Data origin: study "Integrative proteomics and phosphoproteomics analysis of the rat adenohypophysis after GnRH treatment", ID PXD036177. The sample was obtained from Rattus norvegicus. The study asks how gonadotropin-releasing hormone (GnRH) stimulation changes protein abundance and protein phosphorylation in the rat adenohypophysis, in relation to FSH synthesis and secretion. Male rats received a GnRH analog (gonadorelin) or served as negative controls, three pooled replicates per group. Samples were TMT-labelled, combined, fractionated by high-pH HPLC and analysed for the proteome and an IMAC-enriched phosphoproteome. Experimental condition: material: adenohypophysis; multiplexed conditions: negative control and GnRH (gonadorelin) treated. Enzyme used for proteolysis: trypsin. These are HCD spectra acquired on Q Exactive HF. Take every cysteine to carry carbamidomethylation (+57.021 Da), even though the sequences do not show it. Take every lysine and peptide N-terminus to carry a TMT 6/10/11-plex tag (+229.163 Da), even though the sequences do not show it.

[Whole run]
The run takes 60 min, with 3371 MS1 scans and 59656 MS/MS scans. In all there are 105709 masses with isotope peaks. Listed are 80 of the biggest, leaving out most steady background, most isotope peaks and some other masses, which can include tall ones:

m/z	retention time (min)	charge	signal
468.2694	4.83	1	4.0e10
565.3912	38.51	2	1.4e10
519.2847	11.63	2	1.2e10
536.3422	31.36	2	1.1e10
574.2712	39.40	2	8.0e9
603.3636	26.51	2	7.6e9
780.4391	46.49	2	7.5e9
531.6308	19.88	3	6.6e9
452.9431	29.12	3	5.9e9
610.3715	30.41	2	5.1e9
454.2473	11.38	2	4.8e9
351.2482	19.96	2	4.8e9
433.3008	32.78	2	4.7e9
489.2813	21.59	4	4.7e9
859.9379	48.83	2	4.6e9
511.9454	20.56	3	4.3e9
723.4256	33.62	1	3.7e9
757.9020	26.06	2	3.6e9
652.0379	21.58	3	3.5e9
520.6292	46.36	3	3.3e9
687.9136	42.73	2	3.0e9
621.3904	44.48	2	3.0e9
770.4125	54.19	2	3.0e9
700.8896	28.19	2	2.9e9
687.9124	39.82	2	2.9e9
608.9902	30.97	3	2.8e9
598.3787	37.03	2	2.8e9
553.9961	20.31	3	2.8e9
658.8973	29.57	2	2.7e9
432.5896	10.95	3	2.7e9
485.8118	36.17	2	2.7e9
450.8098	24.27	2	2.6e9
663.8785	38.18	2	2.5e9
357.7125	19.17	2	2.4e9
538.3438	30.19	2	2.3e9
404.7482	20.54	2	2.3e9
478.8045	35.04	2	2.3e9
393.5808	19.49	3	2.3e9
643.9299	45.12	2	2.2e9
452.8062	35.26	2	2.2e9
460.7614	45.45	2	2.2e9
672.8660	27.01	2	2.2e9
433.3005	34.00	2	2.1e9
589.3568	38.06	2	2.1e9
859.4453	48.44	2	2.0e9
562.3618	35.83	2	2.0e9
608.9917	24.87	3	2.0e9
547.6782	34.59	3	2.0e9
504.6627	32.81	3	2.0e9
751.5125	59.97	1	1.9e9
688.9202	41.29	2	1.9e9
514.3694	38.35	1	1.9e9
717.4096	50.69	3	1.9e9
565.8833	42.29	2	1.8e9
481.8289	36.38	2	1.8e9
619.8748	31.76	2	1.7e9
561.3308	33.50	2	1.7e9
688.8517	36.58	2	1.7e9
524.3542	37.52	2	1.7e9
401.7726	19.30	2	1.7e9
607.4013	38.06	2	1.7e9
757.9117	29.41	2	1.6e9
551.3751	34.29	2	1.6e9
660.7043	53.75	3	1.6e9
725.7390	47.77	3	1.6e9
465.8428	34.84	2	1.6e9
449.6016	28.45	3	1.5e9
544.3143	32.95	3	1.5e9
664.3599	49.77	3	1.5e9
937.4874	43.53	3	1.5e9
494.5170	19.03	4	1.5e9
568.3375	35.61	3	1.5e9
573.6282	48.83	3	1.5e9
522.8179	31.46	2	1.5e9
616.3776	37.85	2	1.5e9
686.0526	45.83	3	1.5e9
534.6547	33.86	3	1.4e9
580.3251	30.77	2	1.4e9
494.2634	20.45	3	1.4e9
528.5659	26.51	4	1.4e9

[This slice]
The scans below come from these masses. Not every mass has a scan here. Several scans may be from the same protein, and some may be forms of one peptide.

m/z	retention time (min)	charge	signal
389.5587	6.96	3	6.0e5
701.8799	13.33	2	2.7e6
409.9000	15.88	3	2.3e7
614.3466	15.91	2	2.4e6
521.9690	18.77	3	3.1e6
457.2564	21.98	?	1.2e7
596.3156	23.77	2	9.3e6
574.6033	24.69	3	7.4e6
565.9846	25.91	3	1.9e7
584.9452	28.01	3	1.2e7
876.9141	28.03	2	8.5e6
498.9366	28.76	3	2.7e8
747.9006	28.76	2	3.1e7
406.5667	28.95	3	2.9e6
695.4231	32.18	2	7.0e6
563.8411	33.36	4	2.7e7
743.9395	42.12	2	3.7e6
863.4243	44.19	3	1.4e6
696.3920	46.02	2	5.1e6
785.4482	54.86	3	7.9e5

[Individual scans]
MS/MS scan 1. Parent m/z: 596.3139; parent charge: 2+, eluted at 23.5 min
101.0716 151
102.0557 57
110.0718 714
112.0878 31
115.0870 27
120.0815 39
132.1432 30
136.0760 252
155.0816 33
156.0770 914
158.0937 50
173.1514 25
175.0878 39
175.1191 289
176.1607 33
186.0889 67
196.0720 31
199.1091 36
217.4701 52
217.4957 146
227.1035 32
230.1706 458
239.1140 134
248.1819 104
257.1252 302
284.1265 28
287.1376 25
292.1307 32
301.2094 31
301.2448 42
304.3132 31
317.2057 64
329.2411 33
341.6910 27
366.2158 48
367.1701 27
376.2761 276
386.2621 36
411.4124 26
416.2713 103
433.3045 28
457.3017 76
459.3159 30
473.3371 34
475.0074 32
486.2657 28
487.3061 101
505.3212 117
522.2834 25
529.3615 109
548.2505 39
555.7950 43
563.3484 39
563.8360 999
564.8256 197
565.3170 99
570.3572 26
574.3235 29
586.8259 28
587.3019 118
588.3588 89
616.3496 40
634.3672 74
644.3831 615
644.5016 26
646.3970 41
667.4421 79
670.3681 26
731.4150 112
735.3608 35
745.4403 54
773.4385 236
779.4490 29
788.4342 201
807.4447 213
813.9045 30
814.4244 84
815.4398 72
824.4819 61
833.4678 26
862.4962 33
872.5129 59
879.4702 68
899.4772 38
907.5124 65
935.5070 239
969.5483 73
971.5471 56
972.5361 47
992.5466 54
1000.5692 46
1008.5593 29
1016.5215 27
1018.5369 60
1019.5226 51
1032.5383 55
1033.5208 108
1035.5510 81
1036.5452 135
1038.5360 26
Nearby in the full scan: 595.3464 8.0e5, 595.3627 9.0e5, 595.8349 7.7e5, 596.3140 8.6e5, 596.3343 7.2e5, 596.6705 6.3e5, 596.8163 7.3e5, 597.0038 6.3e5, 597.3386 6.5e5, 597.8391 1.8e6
Ranked matches: {"SVIDYQTH": "99%"}
From: Transmembrane emp24 domain-containing protein 7 (Tmed7, D3ZTX0)
Fragment ions:
mz,ion
101.07,Q immonium
110.07,H immonium
136.08,Y immonium
156.08,y1
230.17,intact tag
239.11,y2-H2O
257.13,y2
317.21,b1
367.17,y3-H2O
416.27,b2
529.36,b3
548.25,y4
587.30,precursor-H2O++
644.38,b4
779.45,a5
807.44,b5
907.51,a6
935.51,b6
1008.56,a7
1018.54,b7-H2O
1019.52,b7-NH3
1036.55,b7

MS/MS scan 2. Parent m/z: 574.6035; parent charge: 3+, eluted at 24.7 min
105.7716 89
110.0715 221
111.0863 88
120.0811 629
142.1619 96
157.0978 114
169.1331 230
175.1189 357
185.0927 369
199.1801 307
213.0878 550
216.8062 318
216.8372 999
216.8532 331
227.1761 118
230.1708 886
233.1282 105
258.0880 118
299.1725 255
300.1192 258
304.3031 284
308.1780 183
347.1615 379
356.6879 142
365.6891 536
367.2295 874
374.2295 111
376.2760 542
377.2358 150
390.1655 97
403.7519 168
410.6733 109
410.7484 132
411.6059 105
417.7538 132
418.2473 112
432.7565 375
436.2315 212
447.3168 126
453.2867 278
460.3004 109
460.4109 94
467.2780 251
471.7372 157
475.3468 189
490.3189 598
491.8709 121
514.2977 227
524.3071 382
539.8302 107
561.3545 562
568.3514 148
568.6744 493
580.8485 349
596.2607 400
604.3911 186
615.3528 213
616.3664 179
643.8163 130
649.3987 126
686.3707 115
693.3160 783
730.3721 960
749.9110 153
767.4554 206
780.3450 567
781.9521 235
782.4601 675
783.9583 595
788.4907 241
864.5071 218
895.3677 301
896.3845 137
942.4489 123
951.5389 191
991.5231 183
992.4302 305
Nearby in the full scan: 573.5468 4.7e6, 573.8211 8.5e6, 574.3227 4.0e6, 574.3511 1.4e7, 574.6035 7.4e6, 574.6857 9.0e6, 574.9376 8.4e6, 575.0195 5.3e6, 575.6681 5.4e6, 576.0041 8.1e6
Ranked matches: {"HFTDPDSPCFNR": "99%"}
From: E3 ubiquitin-protein ligase RNF14 (Rnf14, A6J3G1)
Fragment ions:
mz,ion
110.07,H immonium
120.08,F immonium
175.12,y1
230.17,intact tag
299.17,b3-H2O++
300.12,internal-PDS
308.18,b3++
347.16,y5++
356.69,b4-H2O++
365.69,b4++
367.23,b1
436.23,y3
471.74,b6++
514.30,b2
596.26,y4
615.35,b3
693.32,y5
730.37,b4
780.35,y6
895.37,y7
942.45,b6
992.43,y8

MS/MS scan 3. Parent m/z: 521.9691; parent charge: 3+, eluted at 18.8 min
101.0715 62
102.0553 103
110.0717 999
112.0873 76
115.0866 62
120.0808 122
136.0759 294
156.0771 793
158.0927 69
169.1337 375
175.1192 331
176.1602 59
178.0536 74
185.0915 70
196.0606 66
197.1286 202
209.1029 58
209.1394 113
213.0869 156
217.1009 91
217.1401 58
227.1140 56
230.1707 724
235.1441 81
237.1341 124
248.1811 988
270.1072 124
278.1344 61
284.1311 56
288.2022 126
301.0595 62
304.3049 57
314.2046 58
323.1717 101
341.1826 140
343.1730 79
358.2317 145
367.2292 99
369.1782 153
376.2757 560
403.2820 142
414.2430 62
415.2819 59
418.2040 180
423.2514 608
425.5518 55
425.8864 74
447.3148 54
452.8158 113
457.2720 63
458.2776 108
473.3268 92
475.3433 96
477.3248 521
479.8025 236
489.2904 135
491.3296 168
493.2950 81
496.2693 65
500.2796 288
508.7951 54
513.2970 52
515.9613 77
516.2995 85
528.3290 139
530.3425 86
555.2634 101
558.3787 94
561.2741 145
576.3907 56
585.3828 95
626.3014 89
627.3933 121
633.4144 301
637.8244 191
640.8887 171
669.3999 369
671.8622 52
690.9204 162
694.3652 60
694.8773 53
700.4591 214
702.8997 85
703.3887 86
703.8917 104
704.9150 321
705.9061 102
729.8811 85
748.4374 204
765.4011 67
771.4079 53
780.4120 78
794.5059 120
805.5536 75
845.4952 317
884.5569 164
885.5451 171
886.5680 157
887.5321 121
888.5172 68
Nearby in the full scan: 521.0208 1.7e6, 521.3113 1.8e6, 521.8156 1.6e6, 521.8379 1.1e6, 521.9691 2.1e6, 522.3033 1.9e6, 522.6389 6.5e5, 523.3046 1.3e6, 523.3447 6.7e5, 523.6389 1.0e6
Ranked matches: {"ELKEPPQGAH": "98%"}
From: Dihydrofolate reductase (Dhfr, Q920D2)
Fragment ions:
mz,ion
101.07,Q immonium
102.06,E immonium
110.07,H immonium
156.08,y1
209.10,y2-H2O
227.11,y2
230.17,intact tag
323.17,internal-PPQ
415.28,b3++
479.80,b4++
515.96,precursor-H2O+++
516.30,precursor-H2O+++ M+1
528.33,b5++
640.89,b7++
669.40,b8++
704.92,b9++

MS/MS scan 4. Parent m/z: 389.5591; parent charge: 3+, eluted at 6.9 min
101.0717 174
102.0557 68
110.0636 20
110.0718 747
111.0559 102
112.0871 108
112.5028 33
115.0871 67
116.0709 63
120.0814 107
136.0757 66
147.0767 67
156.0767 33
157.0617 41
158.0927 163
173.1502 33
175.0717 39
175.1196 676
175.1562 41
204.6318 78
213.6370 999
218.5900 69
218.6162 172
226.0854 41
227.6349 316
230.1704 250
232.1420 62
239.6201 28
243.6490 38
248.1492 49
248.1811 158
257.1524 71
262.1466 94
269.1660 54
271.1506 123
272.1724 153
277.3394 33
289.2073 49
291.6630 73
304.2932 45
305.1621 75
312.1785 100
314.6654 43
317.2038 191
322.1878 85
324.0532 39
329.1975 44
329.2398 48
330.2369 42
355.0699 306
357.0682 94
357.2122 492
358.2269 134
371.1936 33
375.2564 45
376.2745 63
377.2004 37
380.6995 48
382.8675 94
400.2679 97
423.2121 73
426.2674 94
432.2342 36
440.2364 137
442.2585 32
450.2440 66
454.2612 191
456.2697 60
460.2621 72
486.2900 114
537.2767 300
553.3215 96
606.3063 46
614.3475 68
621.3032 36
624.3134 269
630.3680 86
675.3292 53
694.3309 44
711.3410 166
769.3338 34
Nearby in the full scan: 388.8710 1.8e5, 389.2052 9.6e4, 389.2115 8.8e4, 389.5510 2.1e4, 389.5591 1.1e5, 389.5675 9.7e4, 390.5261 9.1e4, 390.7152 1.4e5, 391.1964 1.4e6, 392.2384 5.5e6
Ranked matches: {"QQQLQHR": "50%", "QQQIQHR": "30%"}
The I/L forms fit the peaks equally well.
From: histone acetyltransferase (Ep300, A0ABK0LGW0)
Fragment ions under the best match:
mz,ion
101.07,Q immonium
110.07,H immonium
112.09,R-NH3 immonium
158.09,y1-NH3
175.12,y1
230.17,intact tag
312.18,y2
330.24,a1
358.23,b1
423.21,y3-NH3
440.24,y3
486.29,b2
553.32,y4
614.35,b3

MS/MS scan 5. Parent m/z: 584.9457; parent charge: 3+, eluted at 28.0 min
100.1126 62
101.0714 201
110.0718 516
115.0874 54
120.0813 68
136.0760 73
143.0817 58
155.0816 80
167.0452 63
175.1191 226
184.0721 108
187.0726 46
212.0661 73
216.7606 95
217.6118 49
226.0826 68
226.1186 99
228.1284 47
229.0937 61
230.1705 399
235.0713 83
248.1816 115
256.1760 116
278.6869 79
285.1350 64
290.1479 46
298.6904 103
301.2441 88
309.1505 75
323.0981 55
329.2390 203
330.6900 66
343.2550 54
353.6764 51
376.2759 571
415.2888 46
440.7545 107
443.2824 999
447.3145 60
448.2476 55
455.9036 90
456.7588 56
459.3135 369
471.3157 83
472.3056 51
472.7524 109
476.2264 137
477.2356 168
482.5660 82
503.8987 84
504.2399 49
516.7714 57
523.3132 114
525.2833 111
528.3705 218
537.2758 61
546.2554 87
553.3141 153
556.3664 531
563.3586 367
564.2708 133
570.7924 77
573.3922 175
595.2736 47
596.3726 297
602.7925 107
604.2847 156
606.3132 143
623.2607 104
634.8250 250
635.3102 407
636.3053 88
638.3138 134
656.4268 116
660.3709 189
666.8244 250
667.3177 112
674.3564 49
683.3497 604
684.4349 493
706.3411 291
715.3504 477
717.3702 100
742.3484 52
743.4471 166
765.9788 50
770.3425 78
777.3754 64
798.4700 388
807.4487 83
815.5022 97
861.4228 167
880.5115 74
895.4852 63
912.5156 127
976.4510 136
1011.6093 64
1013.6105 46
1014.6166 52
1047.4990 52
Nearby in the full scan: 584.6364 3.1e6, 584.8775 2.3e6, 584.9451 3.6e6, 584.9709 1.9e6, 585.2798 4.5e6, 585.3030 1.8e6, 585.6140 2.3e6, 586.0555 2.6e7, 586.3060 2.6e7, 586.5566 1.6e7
Ranked matches: {"SCSAAADGSLQWDR": "90%"}
From: RUS family member 1 (Rusf1, Q499P8)
Fragment ions:
mz,ion
101.07,Q immonium
175.12,y1
230.17,intact tag
290.15,y2
476.23,y3
477.24,b2
546.26,b3-H2O
564.27,b3
604.28,y4
635.31,b4
706.34,b5
717.37,y5
777.38,b6
861.42,y7
976.45,y8
1047.50,y9

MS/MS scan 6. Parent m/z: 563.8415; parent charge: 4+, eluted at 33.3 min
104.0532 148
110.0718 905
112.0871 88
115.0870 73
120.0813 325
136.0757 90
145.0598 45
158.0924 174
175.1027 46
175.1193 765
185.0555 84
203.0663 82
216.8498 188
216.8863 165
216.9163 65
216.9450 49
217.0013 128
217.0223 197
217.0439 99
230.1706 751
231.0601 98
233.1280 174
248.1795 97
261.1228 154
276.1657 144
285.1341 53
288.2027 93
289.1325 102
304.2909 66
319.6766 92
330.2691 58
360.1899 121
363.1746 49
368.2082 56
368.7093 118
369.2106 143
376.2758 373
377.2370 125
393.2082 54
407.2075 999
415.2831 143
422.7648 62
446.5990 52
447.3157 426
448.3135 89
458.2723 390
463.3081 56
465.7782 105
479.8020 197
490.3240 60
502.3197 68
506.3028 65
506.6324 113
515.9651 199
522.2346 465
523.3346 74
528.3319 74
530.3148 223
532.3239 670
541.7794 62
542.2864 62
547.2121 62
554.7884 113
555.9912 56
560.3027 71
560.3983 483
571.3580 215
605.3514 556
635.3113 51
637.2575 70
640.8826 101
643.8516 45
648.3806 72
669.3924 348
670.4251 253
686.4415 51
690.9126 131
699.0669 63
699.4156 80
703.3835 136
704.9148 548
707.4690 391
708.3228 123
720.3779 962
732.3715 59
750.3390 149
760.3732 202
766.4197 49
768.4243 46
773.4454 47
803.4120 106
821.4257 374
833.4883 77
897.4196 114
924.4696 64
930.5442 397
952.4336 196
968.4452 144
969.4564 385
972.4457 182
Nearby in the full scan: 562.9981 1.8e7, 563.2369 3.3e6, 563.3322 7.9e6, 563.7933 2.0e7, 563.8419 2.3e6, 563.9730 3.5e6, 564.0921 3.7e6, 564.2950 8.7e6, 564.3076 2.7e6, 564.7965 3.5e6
Relative to scan 3, this peptide measures about 688.45 Da heavier. Recurring here: that scan's b3++, b4++, b5++, b7++, b8++ and b9++.
Ranked matches: {"ELKEPPQGAHFLAK": "99%"}
From: Dihydrofolate reductase (Dhfr, Q920D2)
Fragment ions:
mz,ion
110.07,H immonium
120.08,F immonium
230.17,intact tag
376.28,y1
415.28,b3++
422.76,y5++
447.32,y2
479.80,b4++
515.97,b10+++
528.33,b5++
560.40,y3
640.88,b7++
669.39,b8++
703.38,y11-H2O++
704.91,b9++
707.47,y4
773.45,b10++
Further peaks fit a co-eluting peptide: FIDDTMR (2+), giving y1 175.12, y3 407.21, b2 490.32, y4 522.23, b3 605.35, y5 637.26, b4 720.38, b5 821.43

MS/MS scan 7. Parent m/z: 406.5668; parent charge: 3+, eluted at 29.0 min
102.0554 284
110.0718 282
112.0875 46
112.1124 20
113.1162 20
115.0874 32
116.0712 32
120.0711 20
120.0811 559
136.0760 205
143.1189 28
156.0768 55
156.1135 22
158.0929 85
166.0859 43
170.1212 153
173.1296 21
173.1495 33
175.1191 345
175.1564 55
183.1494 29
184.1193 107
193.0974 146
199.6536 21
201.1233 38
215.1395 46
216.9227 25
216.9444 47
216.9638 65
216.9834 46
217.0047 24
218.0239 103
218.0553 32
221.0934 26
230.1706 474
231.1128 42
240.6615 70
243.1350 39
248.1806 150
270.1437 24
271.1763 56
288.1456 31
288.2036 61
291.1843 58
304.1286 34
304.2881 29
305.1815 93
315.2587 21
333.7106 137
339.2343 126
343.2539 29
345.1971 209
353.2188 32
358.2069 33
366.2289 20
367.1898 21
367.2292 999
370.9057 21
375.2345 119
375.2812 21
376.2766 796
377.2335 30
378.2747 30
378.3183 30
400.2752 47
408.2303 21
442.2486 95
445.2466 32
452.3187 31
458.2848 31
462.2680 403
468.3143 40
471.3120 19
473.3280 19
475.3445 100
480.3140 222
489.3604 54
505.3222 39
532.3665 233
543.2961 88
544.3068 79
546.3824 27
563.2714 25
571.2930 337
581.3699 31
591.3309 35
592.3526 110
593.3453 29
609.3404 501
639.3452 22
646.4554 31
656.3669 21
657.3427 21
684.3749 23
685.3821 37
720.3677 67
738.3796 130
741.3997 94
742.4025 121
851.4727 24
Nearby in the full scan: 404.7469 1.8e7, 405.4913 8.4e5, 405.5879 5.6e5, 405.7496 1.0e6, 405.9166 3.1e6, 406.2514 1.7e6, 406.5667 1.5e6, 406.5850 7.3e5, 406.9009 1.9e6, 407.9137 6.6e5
Ranked matches: {"HLEFSSLR": "99%"}
From: histone acetyltransferase (Ep300, A0ABK0LGW0)
Fragment ions:
mz,ion
102.06,E immonium
110.07,H immonium
112.09,R-NH3 immonium
120.08,F immonium
158.09,y1-NH3
173.13,internal-SL-CO
175.12,y1
184.12,b1++
201.12,internal-SL
215.14,internal-LE-CO
230.17,intact tag
240.66,b2++
243.14,internal-LE
271.18,y2-NH3
288.20,y2
305.18,b3++
339.23,a1
358.21,y3-NH3
367.23,b1
375.23,y3
445.25,y4-NH3
452.32,a2
462.27,y4
480.31,b2
581.37,a3
591.33,y5-H2O
609.34,y5
720.37,y6-H2O
738.38,y6
851.47,y7
Further peaks fit a co-eluting peptide: DPELGVK (3+), giving y1 376.28, b2 442.25, y2 475.34, y3 532.37, b3 571.29, b4 684.37, b5 741.40

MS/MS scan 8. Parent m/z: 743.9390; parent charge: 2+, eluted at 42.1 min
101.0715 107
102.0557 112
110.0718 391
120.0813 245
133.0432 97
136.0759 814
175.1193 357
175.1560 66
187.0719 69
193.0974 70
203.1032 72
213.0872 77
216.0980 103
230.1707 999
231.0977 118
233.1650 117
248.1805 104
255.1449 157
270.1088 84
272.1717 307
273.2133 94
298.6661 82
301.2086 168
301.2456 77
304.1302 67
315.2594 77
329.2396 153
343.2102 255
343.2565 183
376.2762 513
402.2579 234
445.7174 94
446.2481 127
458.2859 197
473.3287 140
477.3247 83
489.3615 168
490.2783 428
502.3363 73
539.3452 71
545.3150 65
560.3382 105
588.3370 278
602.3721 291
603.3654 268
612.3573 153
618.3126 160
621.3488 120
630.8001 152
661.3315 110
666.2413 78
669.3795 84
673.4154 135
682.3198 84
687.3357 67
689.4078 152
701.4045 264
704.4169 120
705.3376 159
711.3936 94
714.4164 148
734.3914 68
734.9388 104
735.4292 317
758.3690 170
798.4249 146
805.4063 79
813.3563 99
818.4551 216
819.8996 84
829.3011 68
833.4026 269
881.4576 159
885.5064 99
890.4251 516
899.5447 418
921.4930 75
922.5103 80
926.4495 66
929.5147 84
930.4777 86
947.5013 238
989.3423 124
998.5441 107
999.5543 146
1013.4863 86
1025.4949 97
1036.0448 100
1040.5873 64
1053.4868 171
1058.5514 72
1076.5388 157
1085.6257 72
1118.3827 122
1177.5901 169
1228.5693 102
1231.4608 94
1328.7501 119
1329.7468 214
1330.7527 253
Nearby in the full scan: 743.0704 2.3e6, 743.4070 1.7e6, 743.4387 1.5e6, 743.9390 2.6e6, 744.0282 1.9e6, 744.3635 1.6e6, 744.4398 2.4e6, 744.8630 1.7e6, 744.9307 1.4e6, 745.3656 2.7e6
Ranked matches: {"ATWPLSPEK": "99%"}
From: RUS family member 1 (Rusf1, Q499P8)
Fragment ions:
mz,ion
102.06,E immonium
230.17,intact tag
273.21,a1
301.21,b1
376.28,y1
402.26,b2
560.34,a3
588.34,b3
602.37,y3
689.41,y4
734.94,precursor-H2O++
735.43,precursor-NH3++
885.51,b6
899.54,y6
1085.63,y7
Further peaks fit a co-eluting peptide: LDCSQGYTEENTIFAPR (3+), giving y1 175.12, y2 272.17, y3 343.21, b2 458.29, y4 490.28, y5 603.37, b3 618.31, y6 704.42, y7 818.46, b5 833.40, b6 890.43, y8 947.50, b7 1053.49, y9 1076.54, y10 1177.59

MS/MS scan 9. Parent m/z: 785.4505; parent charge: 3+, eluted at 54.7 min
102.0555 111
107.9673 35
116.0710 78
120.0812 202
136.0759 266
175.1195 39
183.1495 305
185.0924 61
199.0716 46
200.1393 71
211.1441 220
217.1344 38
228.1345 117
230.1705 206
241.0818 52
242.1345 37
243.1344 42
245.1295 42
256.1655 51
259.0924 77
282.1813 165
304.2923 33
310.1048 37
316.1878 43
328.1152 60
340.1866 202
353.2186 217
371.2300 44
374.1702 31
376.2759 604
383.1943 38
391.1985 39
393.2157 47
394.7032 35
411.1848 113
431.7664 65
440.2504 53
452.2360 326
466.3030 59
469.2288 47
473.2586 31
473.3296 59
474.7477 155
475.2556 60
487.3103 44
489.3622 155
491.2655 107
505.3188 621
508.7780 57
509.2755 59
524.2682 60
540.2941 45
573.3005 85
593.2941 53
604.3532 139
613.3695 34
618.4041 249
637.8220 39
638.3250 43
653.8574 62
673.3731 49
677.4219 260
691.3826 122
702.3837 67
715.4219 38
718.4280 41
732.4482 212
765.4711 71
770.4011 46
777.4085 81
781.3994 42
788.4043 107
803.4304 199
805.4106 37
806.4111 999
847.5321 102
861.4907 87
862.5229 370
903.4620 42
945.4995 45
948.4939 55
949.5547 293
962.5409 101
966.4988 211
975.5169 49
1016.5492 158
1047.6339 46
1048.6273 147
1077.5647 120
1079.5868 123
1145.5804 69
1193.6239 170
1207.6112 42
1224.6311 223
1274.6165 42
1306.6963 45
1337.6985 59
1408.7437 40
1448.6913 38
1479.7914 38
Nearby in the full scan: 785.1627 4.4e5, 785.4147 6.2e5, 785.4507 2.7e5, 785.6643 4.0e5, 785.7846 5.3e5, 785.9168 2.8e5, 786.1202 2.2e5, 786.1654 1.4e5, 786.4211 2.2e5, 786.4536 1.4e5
Ranked matches: {"EETLTYLNIVSPFELK": "99%"}
From: E3 ubiquitin-protein ligase RNF14 (Rnf14, A6J3G1)
Fragment ions:
mz,ion
102.06,E immonium
120.08,F immonium
136.08,Y immonium
230.17,intact tag
316.19,internal-TLT
374.17,internal-PFE
376.28,y1
391.20,internal-YLN
431.77,y5++
489.36,y2
618.40,y3
702.38,b4
765.47,y4
803.43,b5
862.52,y5
948.49,b6-H2O
949.55,y6
966.50,b6
1048.63,y7
1079.59,b7
1193.62,b8
1306.70,b9
Further peaks fit a co-eluting peptide: SSSLSDPLEESSPIAAIFDTENLEK (4+), giving b3 491.27, y2 505.32, b4 604.35, b5 691.38, y4 732.45, b6 806.41, y5 861.49, b7 903.46, y6 962.54, b8 1016.55, y7 1077.56, y8 1224.63, y10 1408.74, b12 1448.69, y11 1479.79

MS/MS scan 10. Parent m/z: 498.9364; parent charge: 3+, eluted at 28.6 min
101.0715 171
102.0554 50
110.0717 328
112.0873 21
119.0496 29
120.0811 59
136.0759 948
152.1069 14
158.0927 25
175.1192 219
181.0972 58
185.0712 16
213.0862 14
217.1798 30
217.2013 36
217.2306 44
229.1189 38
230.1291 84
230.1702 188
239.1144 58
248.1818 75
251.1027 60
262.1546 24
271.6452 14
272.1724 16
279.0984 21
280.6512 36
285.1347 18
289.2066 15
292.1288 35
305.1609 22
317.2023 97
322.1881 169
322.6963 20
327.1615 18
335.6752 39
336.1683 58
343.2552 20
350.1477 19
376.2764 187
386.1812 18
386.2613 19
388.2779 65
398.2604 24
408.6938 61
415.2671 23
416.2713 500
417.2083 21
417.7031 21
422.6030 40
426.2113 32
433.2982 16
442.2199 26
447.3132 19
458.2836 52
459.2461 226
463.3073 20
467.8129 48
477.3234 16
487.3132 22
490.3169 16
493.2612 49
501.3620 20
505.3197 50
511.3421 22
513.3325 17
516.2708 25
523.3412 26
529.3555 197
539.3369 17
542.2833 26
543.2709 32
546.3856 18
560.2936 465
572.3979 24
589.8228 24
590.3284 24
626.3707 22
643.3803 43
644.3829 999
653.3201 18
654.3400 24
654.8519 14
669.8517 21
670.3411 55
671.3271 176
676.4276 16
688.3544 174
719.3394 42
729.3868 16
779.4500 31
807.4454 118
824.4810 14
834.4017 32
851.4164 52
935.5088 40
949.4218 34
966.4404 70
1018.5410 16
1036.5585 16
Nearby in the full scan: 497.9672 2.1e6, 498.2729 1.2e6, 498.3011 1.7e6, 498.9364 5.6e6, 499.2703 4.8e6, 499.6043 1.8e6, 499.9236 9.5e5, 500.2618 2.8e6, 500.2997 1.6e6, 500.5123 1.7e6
Relative to scan 1, the neutral mass is about 303.17 Da heavier. The peaks in common include that scan's b1, b2, b3, b4, b5, b6 and b7. Moved by the same mass: scan 1's y1 to 459.25 (y3 here), y2 to 560.29 (y4 here), y4 to 851.42 (y6 here).
Ranked matches: {"SVIDYQTHFR": "99%"}
From: Transmembrane emp24 domain-containing protein 7 (Tmed7, D3ZTX0)
Fragment ions:
mz,ion
101.07,Q immonium
110.07,H immonium
112.09,R-NH3 immonium
120.08,F immonium
136.08,Y immonium
158.09,y1-NH3
175.12,y1
229.12,internal-ID
230.13,y3++
230.17,intact tag
239.11,internal-TH
251.10,internal-DY-CO
271.65,y4-H2O++
279.10,internal-DY
280.65,y4++
285.13,internal-HF
289.21,a1
292.13,internal-YQ
305.16,y2-NH3
317.20,b1
322.19,y2
335.68,y5-H2O++
336.17,y5-NH3++
386.18,internal-THF
388.28,a2
398.26,b2-H2O
416.27,b2
417.21,y6-H2O++
417.70,y6-NH3++
426.21,y6++
442.22,y3-NH3
459.25,y3
493.26,precursor-NH3+++
501.36,a3
511.34,b3-H2O
529.36,b3
542.28,y4-H2O
543.27,y4-NH3
560.29,y4
626.37,b4-H2O
644.38,b4
670.34,y5-H2O
671.33,y5-NH3
688.35,y5
779.45,a5
807.45,b5
851.42,y6
935.51,b6
949.42,y7-NH3
966.44,y7
1018.54,b7-H2O
1036.56,b7

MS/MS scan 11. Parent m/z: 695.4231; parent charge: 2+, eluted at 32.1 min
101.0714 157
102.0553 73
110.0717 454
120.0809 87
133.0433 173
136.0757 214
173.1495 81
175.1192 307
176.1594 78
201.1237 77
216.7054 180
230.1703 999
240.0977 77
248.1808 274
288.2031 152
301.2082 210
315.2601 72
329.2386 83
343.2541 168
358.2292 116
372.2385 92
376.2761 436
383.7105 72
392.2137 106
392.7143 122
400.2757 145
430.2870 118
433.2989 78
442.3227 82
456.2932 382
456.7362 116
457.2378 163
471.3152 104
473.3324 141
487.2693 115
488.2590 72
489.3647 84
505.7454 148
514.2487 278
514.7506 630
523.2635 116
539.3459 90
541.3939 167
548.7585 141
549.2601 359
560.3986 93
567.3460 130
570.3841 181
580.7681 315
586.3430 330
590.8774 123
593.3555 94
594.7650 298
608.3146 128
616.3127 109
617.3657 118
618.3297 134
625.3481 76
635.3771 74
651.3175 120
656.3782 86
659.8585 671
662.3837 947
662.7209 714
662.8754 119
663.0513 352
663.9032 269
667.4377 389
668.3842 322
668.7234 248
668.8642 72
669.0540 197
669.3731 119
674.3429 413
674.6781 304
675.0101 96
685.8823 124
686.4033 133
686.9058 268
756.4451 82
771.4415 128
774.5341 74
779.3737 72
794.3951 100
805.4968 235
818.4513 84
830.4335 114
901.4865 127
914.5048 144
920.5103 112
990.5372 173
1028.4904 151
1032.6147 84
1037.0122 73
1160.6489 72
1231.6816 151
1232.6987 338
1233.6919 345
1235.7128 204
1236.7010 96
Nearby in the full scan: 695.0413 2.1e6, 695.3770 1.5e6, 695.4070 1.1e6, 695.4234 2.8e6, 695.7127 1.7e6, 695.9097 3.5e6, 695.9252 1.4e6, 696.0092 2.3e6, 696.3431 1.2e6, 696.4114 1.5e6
Ranked matches: {"QEETLALK": "90%"}
From: RNA helicase (Dhx57, A0A0G2JZH9)
Fragment ions:
mz,ion
101.07,Q immonium
102.06,E immonium
230.17,intact tag
358.23,b1
376.28,y1
487.27,b2
489.36,y2
560.40,y3
616.31,b3
686.40,precursor-H2O++
686.91,precursor-NH3++
774.53,y5
830.43,b5
901.49,b6
1032.61,y7

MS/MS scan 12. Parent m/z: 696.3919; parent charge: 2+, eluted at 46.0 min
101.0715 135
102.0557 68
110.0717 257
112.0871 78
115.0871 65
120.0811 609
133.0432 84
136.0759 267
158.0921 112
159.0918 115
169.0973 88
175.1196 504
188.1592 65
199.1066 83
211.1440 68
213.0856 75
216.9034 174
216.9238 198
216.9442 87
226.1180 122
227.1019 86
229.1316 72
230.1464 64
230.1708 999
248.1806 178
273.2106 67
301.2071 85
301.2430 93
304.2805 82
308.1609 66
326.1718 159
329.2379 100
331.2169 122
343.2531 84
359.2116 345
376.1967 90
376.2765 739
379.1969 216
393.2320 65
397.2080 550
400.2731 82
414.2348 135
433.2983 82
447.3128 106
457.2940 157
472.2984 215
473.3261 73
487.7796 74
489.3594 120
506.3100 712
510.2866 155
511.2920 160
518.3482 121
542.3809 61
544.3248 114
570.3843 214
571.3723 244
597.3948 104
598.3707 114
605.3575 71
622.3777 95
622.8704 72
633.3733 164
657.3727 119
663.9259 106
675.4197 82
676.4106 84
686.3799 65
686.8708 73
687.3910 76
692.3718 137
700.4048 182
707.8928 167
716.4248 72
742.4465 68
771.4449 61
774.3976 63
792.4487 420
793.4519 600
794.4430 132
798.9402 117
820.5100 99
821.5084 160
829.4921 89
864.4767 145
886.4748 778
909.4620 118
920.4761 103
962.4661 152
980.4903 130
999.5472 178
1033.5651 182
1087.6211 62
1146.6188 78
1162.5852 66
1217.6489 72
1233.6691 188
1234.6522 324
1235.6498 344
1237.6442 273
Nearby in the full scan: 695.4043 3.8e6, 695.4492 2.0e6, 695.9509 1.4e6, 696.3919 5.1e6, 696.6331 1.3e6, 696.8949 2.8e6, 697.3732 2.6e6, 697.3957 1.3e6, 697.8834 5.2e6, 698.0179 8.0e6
Ranked matches: {"ELVEADLFAR": "99%"}
From: E3 ubiquitin-protein ligase RNF14 (Rnf14, A6J3G1)
Fragment ions:
mz,ion
102.06,E immonium
112.09,R-NH3 immonium
120.08,F immonium
158.09,y1-NH3
175.12,y1
229.13,y2-NH3
230.17,intact tag
331.22,a1
359.21,b1
376.20,y3-NH3
393.23,y3
472.30,b2
506.31,y4
571.37,b3
687.39,precursor-H2O++
692.37,y6
700.40,b4
771.44,b5
886.47,b6
920.48,y8
999.55,b7
1033.57,y9
1146.62,b8
1217.65,b9

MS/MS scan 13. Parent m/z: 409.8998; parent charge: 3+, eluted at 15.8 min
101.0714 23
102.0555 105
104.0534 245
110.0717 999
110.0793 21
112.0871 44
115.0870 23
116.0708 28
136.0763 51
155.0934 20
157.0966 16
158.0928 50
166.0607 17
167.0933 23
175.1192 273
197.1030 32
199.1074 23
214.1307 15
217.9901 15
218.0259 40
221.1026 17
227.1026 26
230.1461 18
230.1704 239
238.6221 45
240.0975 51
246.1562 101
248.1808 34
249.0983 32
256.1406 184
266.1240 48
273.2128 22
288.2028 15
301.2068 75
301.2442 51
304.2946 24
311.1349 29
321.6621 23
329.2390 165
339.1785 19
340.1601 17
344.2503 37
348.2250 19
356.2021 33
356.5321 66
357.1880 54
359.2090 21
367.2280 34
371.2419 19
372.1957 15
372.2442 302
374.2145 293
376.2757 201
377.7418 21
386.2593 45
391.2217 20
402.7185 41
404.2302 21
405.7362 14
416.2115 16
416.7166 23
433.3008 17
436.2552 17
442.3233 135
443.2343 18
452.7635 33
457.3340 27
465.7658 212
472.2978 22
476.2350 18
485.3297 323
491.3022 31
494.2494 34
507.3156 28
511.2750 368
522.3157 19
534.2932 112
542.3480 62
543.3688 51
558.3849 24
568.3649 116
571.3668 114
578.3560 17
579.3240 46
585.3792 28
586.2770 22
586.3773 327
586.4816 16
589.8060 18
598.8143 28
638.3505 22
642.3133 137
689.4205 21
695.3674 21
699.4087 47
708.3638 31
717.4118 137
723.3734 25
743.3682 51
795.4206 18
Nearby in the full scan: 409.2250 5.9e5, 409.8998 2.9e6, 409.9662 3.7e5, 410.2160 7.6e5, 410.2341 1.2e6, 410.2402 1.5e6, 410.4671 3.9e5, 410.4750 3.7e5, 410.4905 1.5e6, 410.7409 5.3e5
Ranked matches: {"AALTMHQAR": "99%"}
From: RUS family member 1 (Rusf1, Q499P8)
Fragment ions:
mz,ion
101.07,Q immonium
104.05,M immonium
110.07,H immonium
112.09,R-NH3 immonium
158.09,y1-NH3
175.12,y1
230.17,intact tag
246.16,y2
256.14,y4++
266.12,internal-HQ
273.21,a1
301.21,b1
321.66,y5++
344.25,a2
356.20,y3-H2O
357.19,y3-NH3
372.24,b2
374.21,y3
457.33,a3
485.33,b3
494.25,y4-NH3
511.28,y4
558.38,a4
568.36,b4-H2O
586.38,b4
642.31,y5
689.42,a5
699.41,b5-H2O
717.41,b5
743.37,y6

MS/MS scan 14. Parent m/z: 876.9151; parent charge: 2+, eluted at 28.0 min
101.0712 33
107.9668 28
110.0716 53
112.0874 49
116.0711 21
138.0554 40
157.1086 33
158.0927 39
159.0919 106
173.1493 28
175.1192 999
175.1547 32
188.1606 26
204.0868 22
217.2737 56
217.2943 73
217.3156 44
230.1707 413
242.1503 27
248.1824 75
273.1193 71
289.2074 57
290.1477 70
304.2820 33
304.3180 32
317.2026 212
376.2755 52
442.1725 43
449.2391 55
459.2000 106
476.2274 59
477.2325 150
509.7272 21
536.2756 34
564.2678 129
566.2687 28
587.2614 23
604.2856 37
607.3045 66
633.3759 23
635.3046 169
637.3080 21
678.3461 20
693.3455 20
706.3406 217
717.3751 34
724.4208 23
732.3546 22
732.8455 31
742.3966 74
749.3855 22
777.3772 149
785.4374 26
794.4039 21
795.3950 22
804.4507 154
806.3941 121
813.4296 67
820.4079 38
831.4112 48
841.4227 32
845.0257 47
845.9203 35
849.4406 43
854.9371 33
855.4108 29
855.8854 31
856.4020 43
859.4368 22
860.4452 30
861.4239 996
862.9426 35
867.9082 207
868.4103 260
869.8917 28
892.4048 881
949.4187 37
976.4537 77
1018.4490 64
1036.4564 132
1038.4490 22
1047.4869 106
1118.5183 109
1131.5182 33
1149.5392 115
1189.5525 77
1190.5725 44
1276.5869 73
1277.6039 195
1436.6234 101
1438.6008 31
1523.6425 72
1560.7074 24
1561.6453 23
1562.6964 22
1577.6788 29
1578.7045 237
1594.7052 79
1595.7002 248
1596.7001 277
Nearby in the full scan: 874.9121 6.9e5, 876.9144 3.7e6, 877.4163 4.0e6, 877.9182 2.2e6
Same neutral mass as scan 5, in a different charge state and at about the same time. Shared peaks include scan 5's y1, y2, y3, y4, y5, y7, y8 and y9.
Ranked matches: {"SCSAAADGSLQWDR": "99%"}
From: RUS family member 1 (Rusf1, Q499P8)
Fragment ions:
mz,ion
101.07,Q immonium
112.09,R-NH3 immonium
157.11,y1-H2O
158.09,y1-NH3
159.09,W immonium
175.12,y1
230.17,intact tag
242.15,internal-LQ
273.12,y2-NH3
289.21,a1
290.15,y2
317.20,b1
449.24,a2
459.20,y3-NH3
476.23,y3
477.23,b2
536.28,a3
564.27,b3
587.26,y4-NH3
604.29,y4
607.30,a4
635.30,b4
678.35,a5
706.34,b5
717.38,y5
749.39,a6
777.38,b6
861.42,y7
867.91,precursor-H2O++
868.41,precursor-NH3++
892.40,b7
949.42,b8
976.45,y8
1018.45,b9-H2O
1036.46,b9
1047.49,y9
1118.52,y10
1131.52,b10-H2O
1149.54,b10
1189.55,y11
1276.59,y12
1277.60,b11
1436.62,y13
1560.71,b13-H2O
1578.70,b13

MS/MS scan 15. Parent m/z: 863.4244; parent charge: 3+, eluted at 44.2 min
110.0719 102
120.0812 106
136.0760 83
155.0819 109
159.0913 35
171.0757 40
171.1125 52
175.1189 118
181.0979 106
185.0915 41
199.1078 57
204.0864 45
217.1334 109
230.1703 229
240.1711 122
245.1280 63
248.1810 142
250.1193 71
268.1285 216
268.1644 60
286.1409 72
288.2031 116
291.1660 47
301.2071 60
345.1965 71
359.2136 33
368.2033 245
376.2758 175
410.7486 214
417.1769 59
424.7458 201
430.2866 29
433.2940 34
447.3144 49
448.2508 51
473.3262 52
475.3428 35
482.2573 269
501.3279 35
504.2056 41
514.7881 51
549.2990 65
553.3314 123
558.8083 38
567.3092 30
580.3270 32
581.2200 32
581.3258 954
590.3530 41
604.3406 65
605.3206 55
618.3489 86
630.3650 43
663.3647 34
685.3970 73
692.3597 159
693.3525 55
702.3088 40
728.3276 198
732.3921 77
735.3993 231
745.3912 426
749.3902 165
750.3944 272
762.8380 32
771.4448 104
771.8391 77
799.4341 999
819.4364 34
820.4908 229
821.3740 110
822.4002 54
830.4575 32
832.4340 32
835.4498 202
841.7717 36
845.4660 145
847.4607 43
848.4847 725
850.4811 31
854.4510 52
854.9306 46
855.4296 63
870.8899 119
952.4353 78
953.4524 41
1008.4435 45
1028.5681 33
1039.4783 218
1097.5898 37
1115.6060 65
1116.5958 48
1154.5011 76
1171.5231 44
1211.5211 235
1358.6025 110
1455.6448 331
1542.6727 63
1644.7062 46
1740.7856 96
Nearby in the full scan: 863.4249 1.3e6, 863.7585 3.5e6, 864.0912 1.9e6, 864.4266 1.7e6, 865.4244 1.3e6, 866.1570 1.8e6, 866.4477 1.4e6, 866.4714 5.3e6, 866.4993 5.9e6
Ranked matches: {"DHVPGIPTSPFGDSMESSTELR": "99%"}
From: Microtubule crosslinking factor 1 (Mtcl1, A0A8I6AVZ7)
Fragment ions:
mz,ion
110.07,H immonium
120.08,F immonium
155.08,internal-PG
171.11,internal-GI
175.12,y1
181.10,internal-PT-H2O
185.09,internal-SP
199.11,internal-PT
217.13,internal-PF-CO
230.17,intact tag
245.13,internal-PF
268.13,internal-PTS-H2O
268.16,internal-PGI
286.14,internal-PTS
288.20,y2
291.17,b3++
345.20,b1
368.20,b5++
417.18,internal-PFGD
424.75,b6++
482.26,b2
504.21,internal-PFGDS
514.79,b8-H2O++
553.33,a3
567.31,b9++
581.33,b3
605.32,y5
692.36,y6
728.33,y13++
735.40,b5
762.84,y14-H2O++
771.84,y14++
820.49,a6
848.48,b6
870.89,y16++
952.44,y8
1028.57,b8-H2O
1039.48,y9
1115.61,b9-H2O
1154.50,y10
1211.52,y11
1358.60,y12
1455.64,y13
1542.67,y14
1740.79,y16

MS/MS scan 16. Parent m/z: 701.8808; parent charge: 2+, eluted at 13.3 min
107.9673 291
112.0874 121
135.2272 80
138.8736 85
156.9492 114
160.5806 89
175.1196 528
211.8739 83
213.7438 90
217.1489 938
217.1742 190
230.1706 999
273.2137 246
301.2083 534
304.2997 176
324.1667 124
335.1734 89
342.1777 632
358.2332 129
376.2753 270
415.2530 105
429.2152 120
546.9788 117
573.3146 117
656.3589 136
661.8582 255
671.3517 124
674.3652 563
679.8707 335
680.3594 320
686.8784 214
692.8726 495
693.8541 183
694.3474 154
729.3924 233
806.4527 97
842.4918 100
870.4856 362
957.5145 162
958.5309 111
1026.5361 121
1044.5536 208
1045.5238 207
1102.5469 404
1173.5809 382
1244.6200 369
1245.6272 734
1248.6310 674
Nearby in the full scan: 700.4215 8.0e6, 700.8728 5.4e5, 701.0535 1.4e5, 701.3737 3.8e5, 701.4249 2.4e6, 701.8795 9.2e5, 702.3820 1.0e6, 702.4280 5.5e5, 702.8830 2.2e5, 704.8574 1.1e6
Ranked matches: {"AGGGTTPVSSPSR": "99%"}
From: Microtubule crosslinking factor 1 (Mtcl1, A0A8I6AVZ7)
Fragment ions:
mz,ion
112.09,R-NH3 immonium
175.12,y1
230.17,intact tag
273.21,a1
301.21,b1
342.18,y3-NH3
358.23,b2
415.25,b3
429.22,y4-NH3
573.31,b5
656.36,b6-H2O
674.37,b6
692.87,precursor-H2O++
729.39,y7
842.49,a8
870.49,b8
957.51,b9
1026.54,b10-H2O
1044.55,b10
1045.52,y11
1102.55,y12

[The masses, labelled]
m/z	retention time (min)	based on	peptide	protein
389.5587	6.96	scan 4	QQQLQHR (I or L uncertain)	Ep300
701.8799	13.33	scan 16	AGGGTTPVSSPSR	Mtcl1
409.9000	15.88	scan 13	AALTMHQAR	Rusf1
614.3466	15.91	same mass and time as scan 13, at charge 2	AALTMHQAR	Rusf1
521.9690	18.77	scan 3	ELKEPPQGAH	Dhfr
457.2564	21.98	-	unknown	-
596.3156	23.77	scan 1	SVIDYQTH	Tmed7
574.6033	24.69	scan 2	HFTDPDSPCFNR	Rnf14
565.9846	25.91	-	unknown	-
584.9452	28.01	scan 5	SCSAAADGSLQWDR	Rusf1
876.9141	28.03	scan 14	SCSAAADGSLQWDR	Rusf1
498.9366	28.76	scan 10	SVIDYQTHFR	Tmed7
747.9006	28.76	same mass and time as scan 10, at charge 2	SVIDYQTHFR	Tmed7
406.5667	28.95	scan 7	HLEFSSLR	Ep300
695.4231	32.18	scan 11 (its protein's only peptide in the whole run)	QEETLALK	Dhx57 (rests on one peptide)
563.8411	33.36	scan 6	ELKEPPQGAHFLAK	Dhfr
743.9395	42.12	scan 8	ATWPLSPEK	Rusf1
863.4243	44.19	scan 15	DHVPGIPTSPFGDSMESSTELR	Mtcl1
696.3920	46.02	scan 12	ELVEADLFAR	Rnf14
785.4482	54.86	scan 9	EETLTYLNIVSPFELK	Rnf14

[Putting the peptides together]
- Scans 1 and 10: 2 peptides of Transmembrane emp24 domain-containing protein 7 (Tmed7, D3ZTX0). These scans cover residues 162-171 of its 226 residues.
- Scans 2, 9 and 12: 3 peptides of E3 ubiquitin-protein ligase RNF14 (Rnf14, A6J3G1). These scans cover residues 132-147, 286-295 and 450-461 of its 479 residues.
- Scans 3 and 6: 2 peptides of Dihydrofolate reductase (Dhfr, Q920D2). These scans cover residues 79-92 of its 187 residues.
- Scans 4 and 7: 2 peptides of histone acetyltransferase (Ep300, A0ABK0LGW0). These scans cover residues 1646-1653 and 1823-1829 of its 2423 residues.
- Scans 5, 8, 13 and 14: 3 peptides of RUS family member 1 (Rusf1, Q499P8). These scans cover residues 23-36, 210-218 and 455-463 of its 466 residues.
- Scans 15 and 16: 2 peptides of Microtubule crosslinking factor 1 (Mtcl1, A0A8I6AVZ7). These scans cover residues 606-627 and 1702-1714 of its 1983 residues.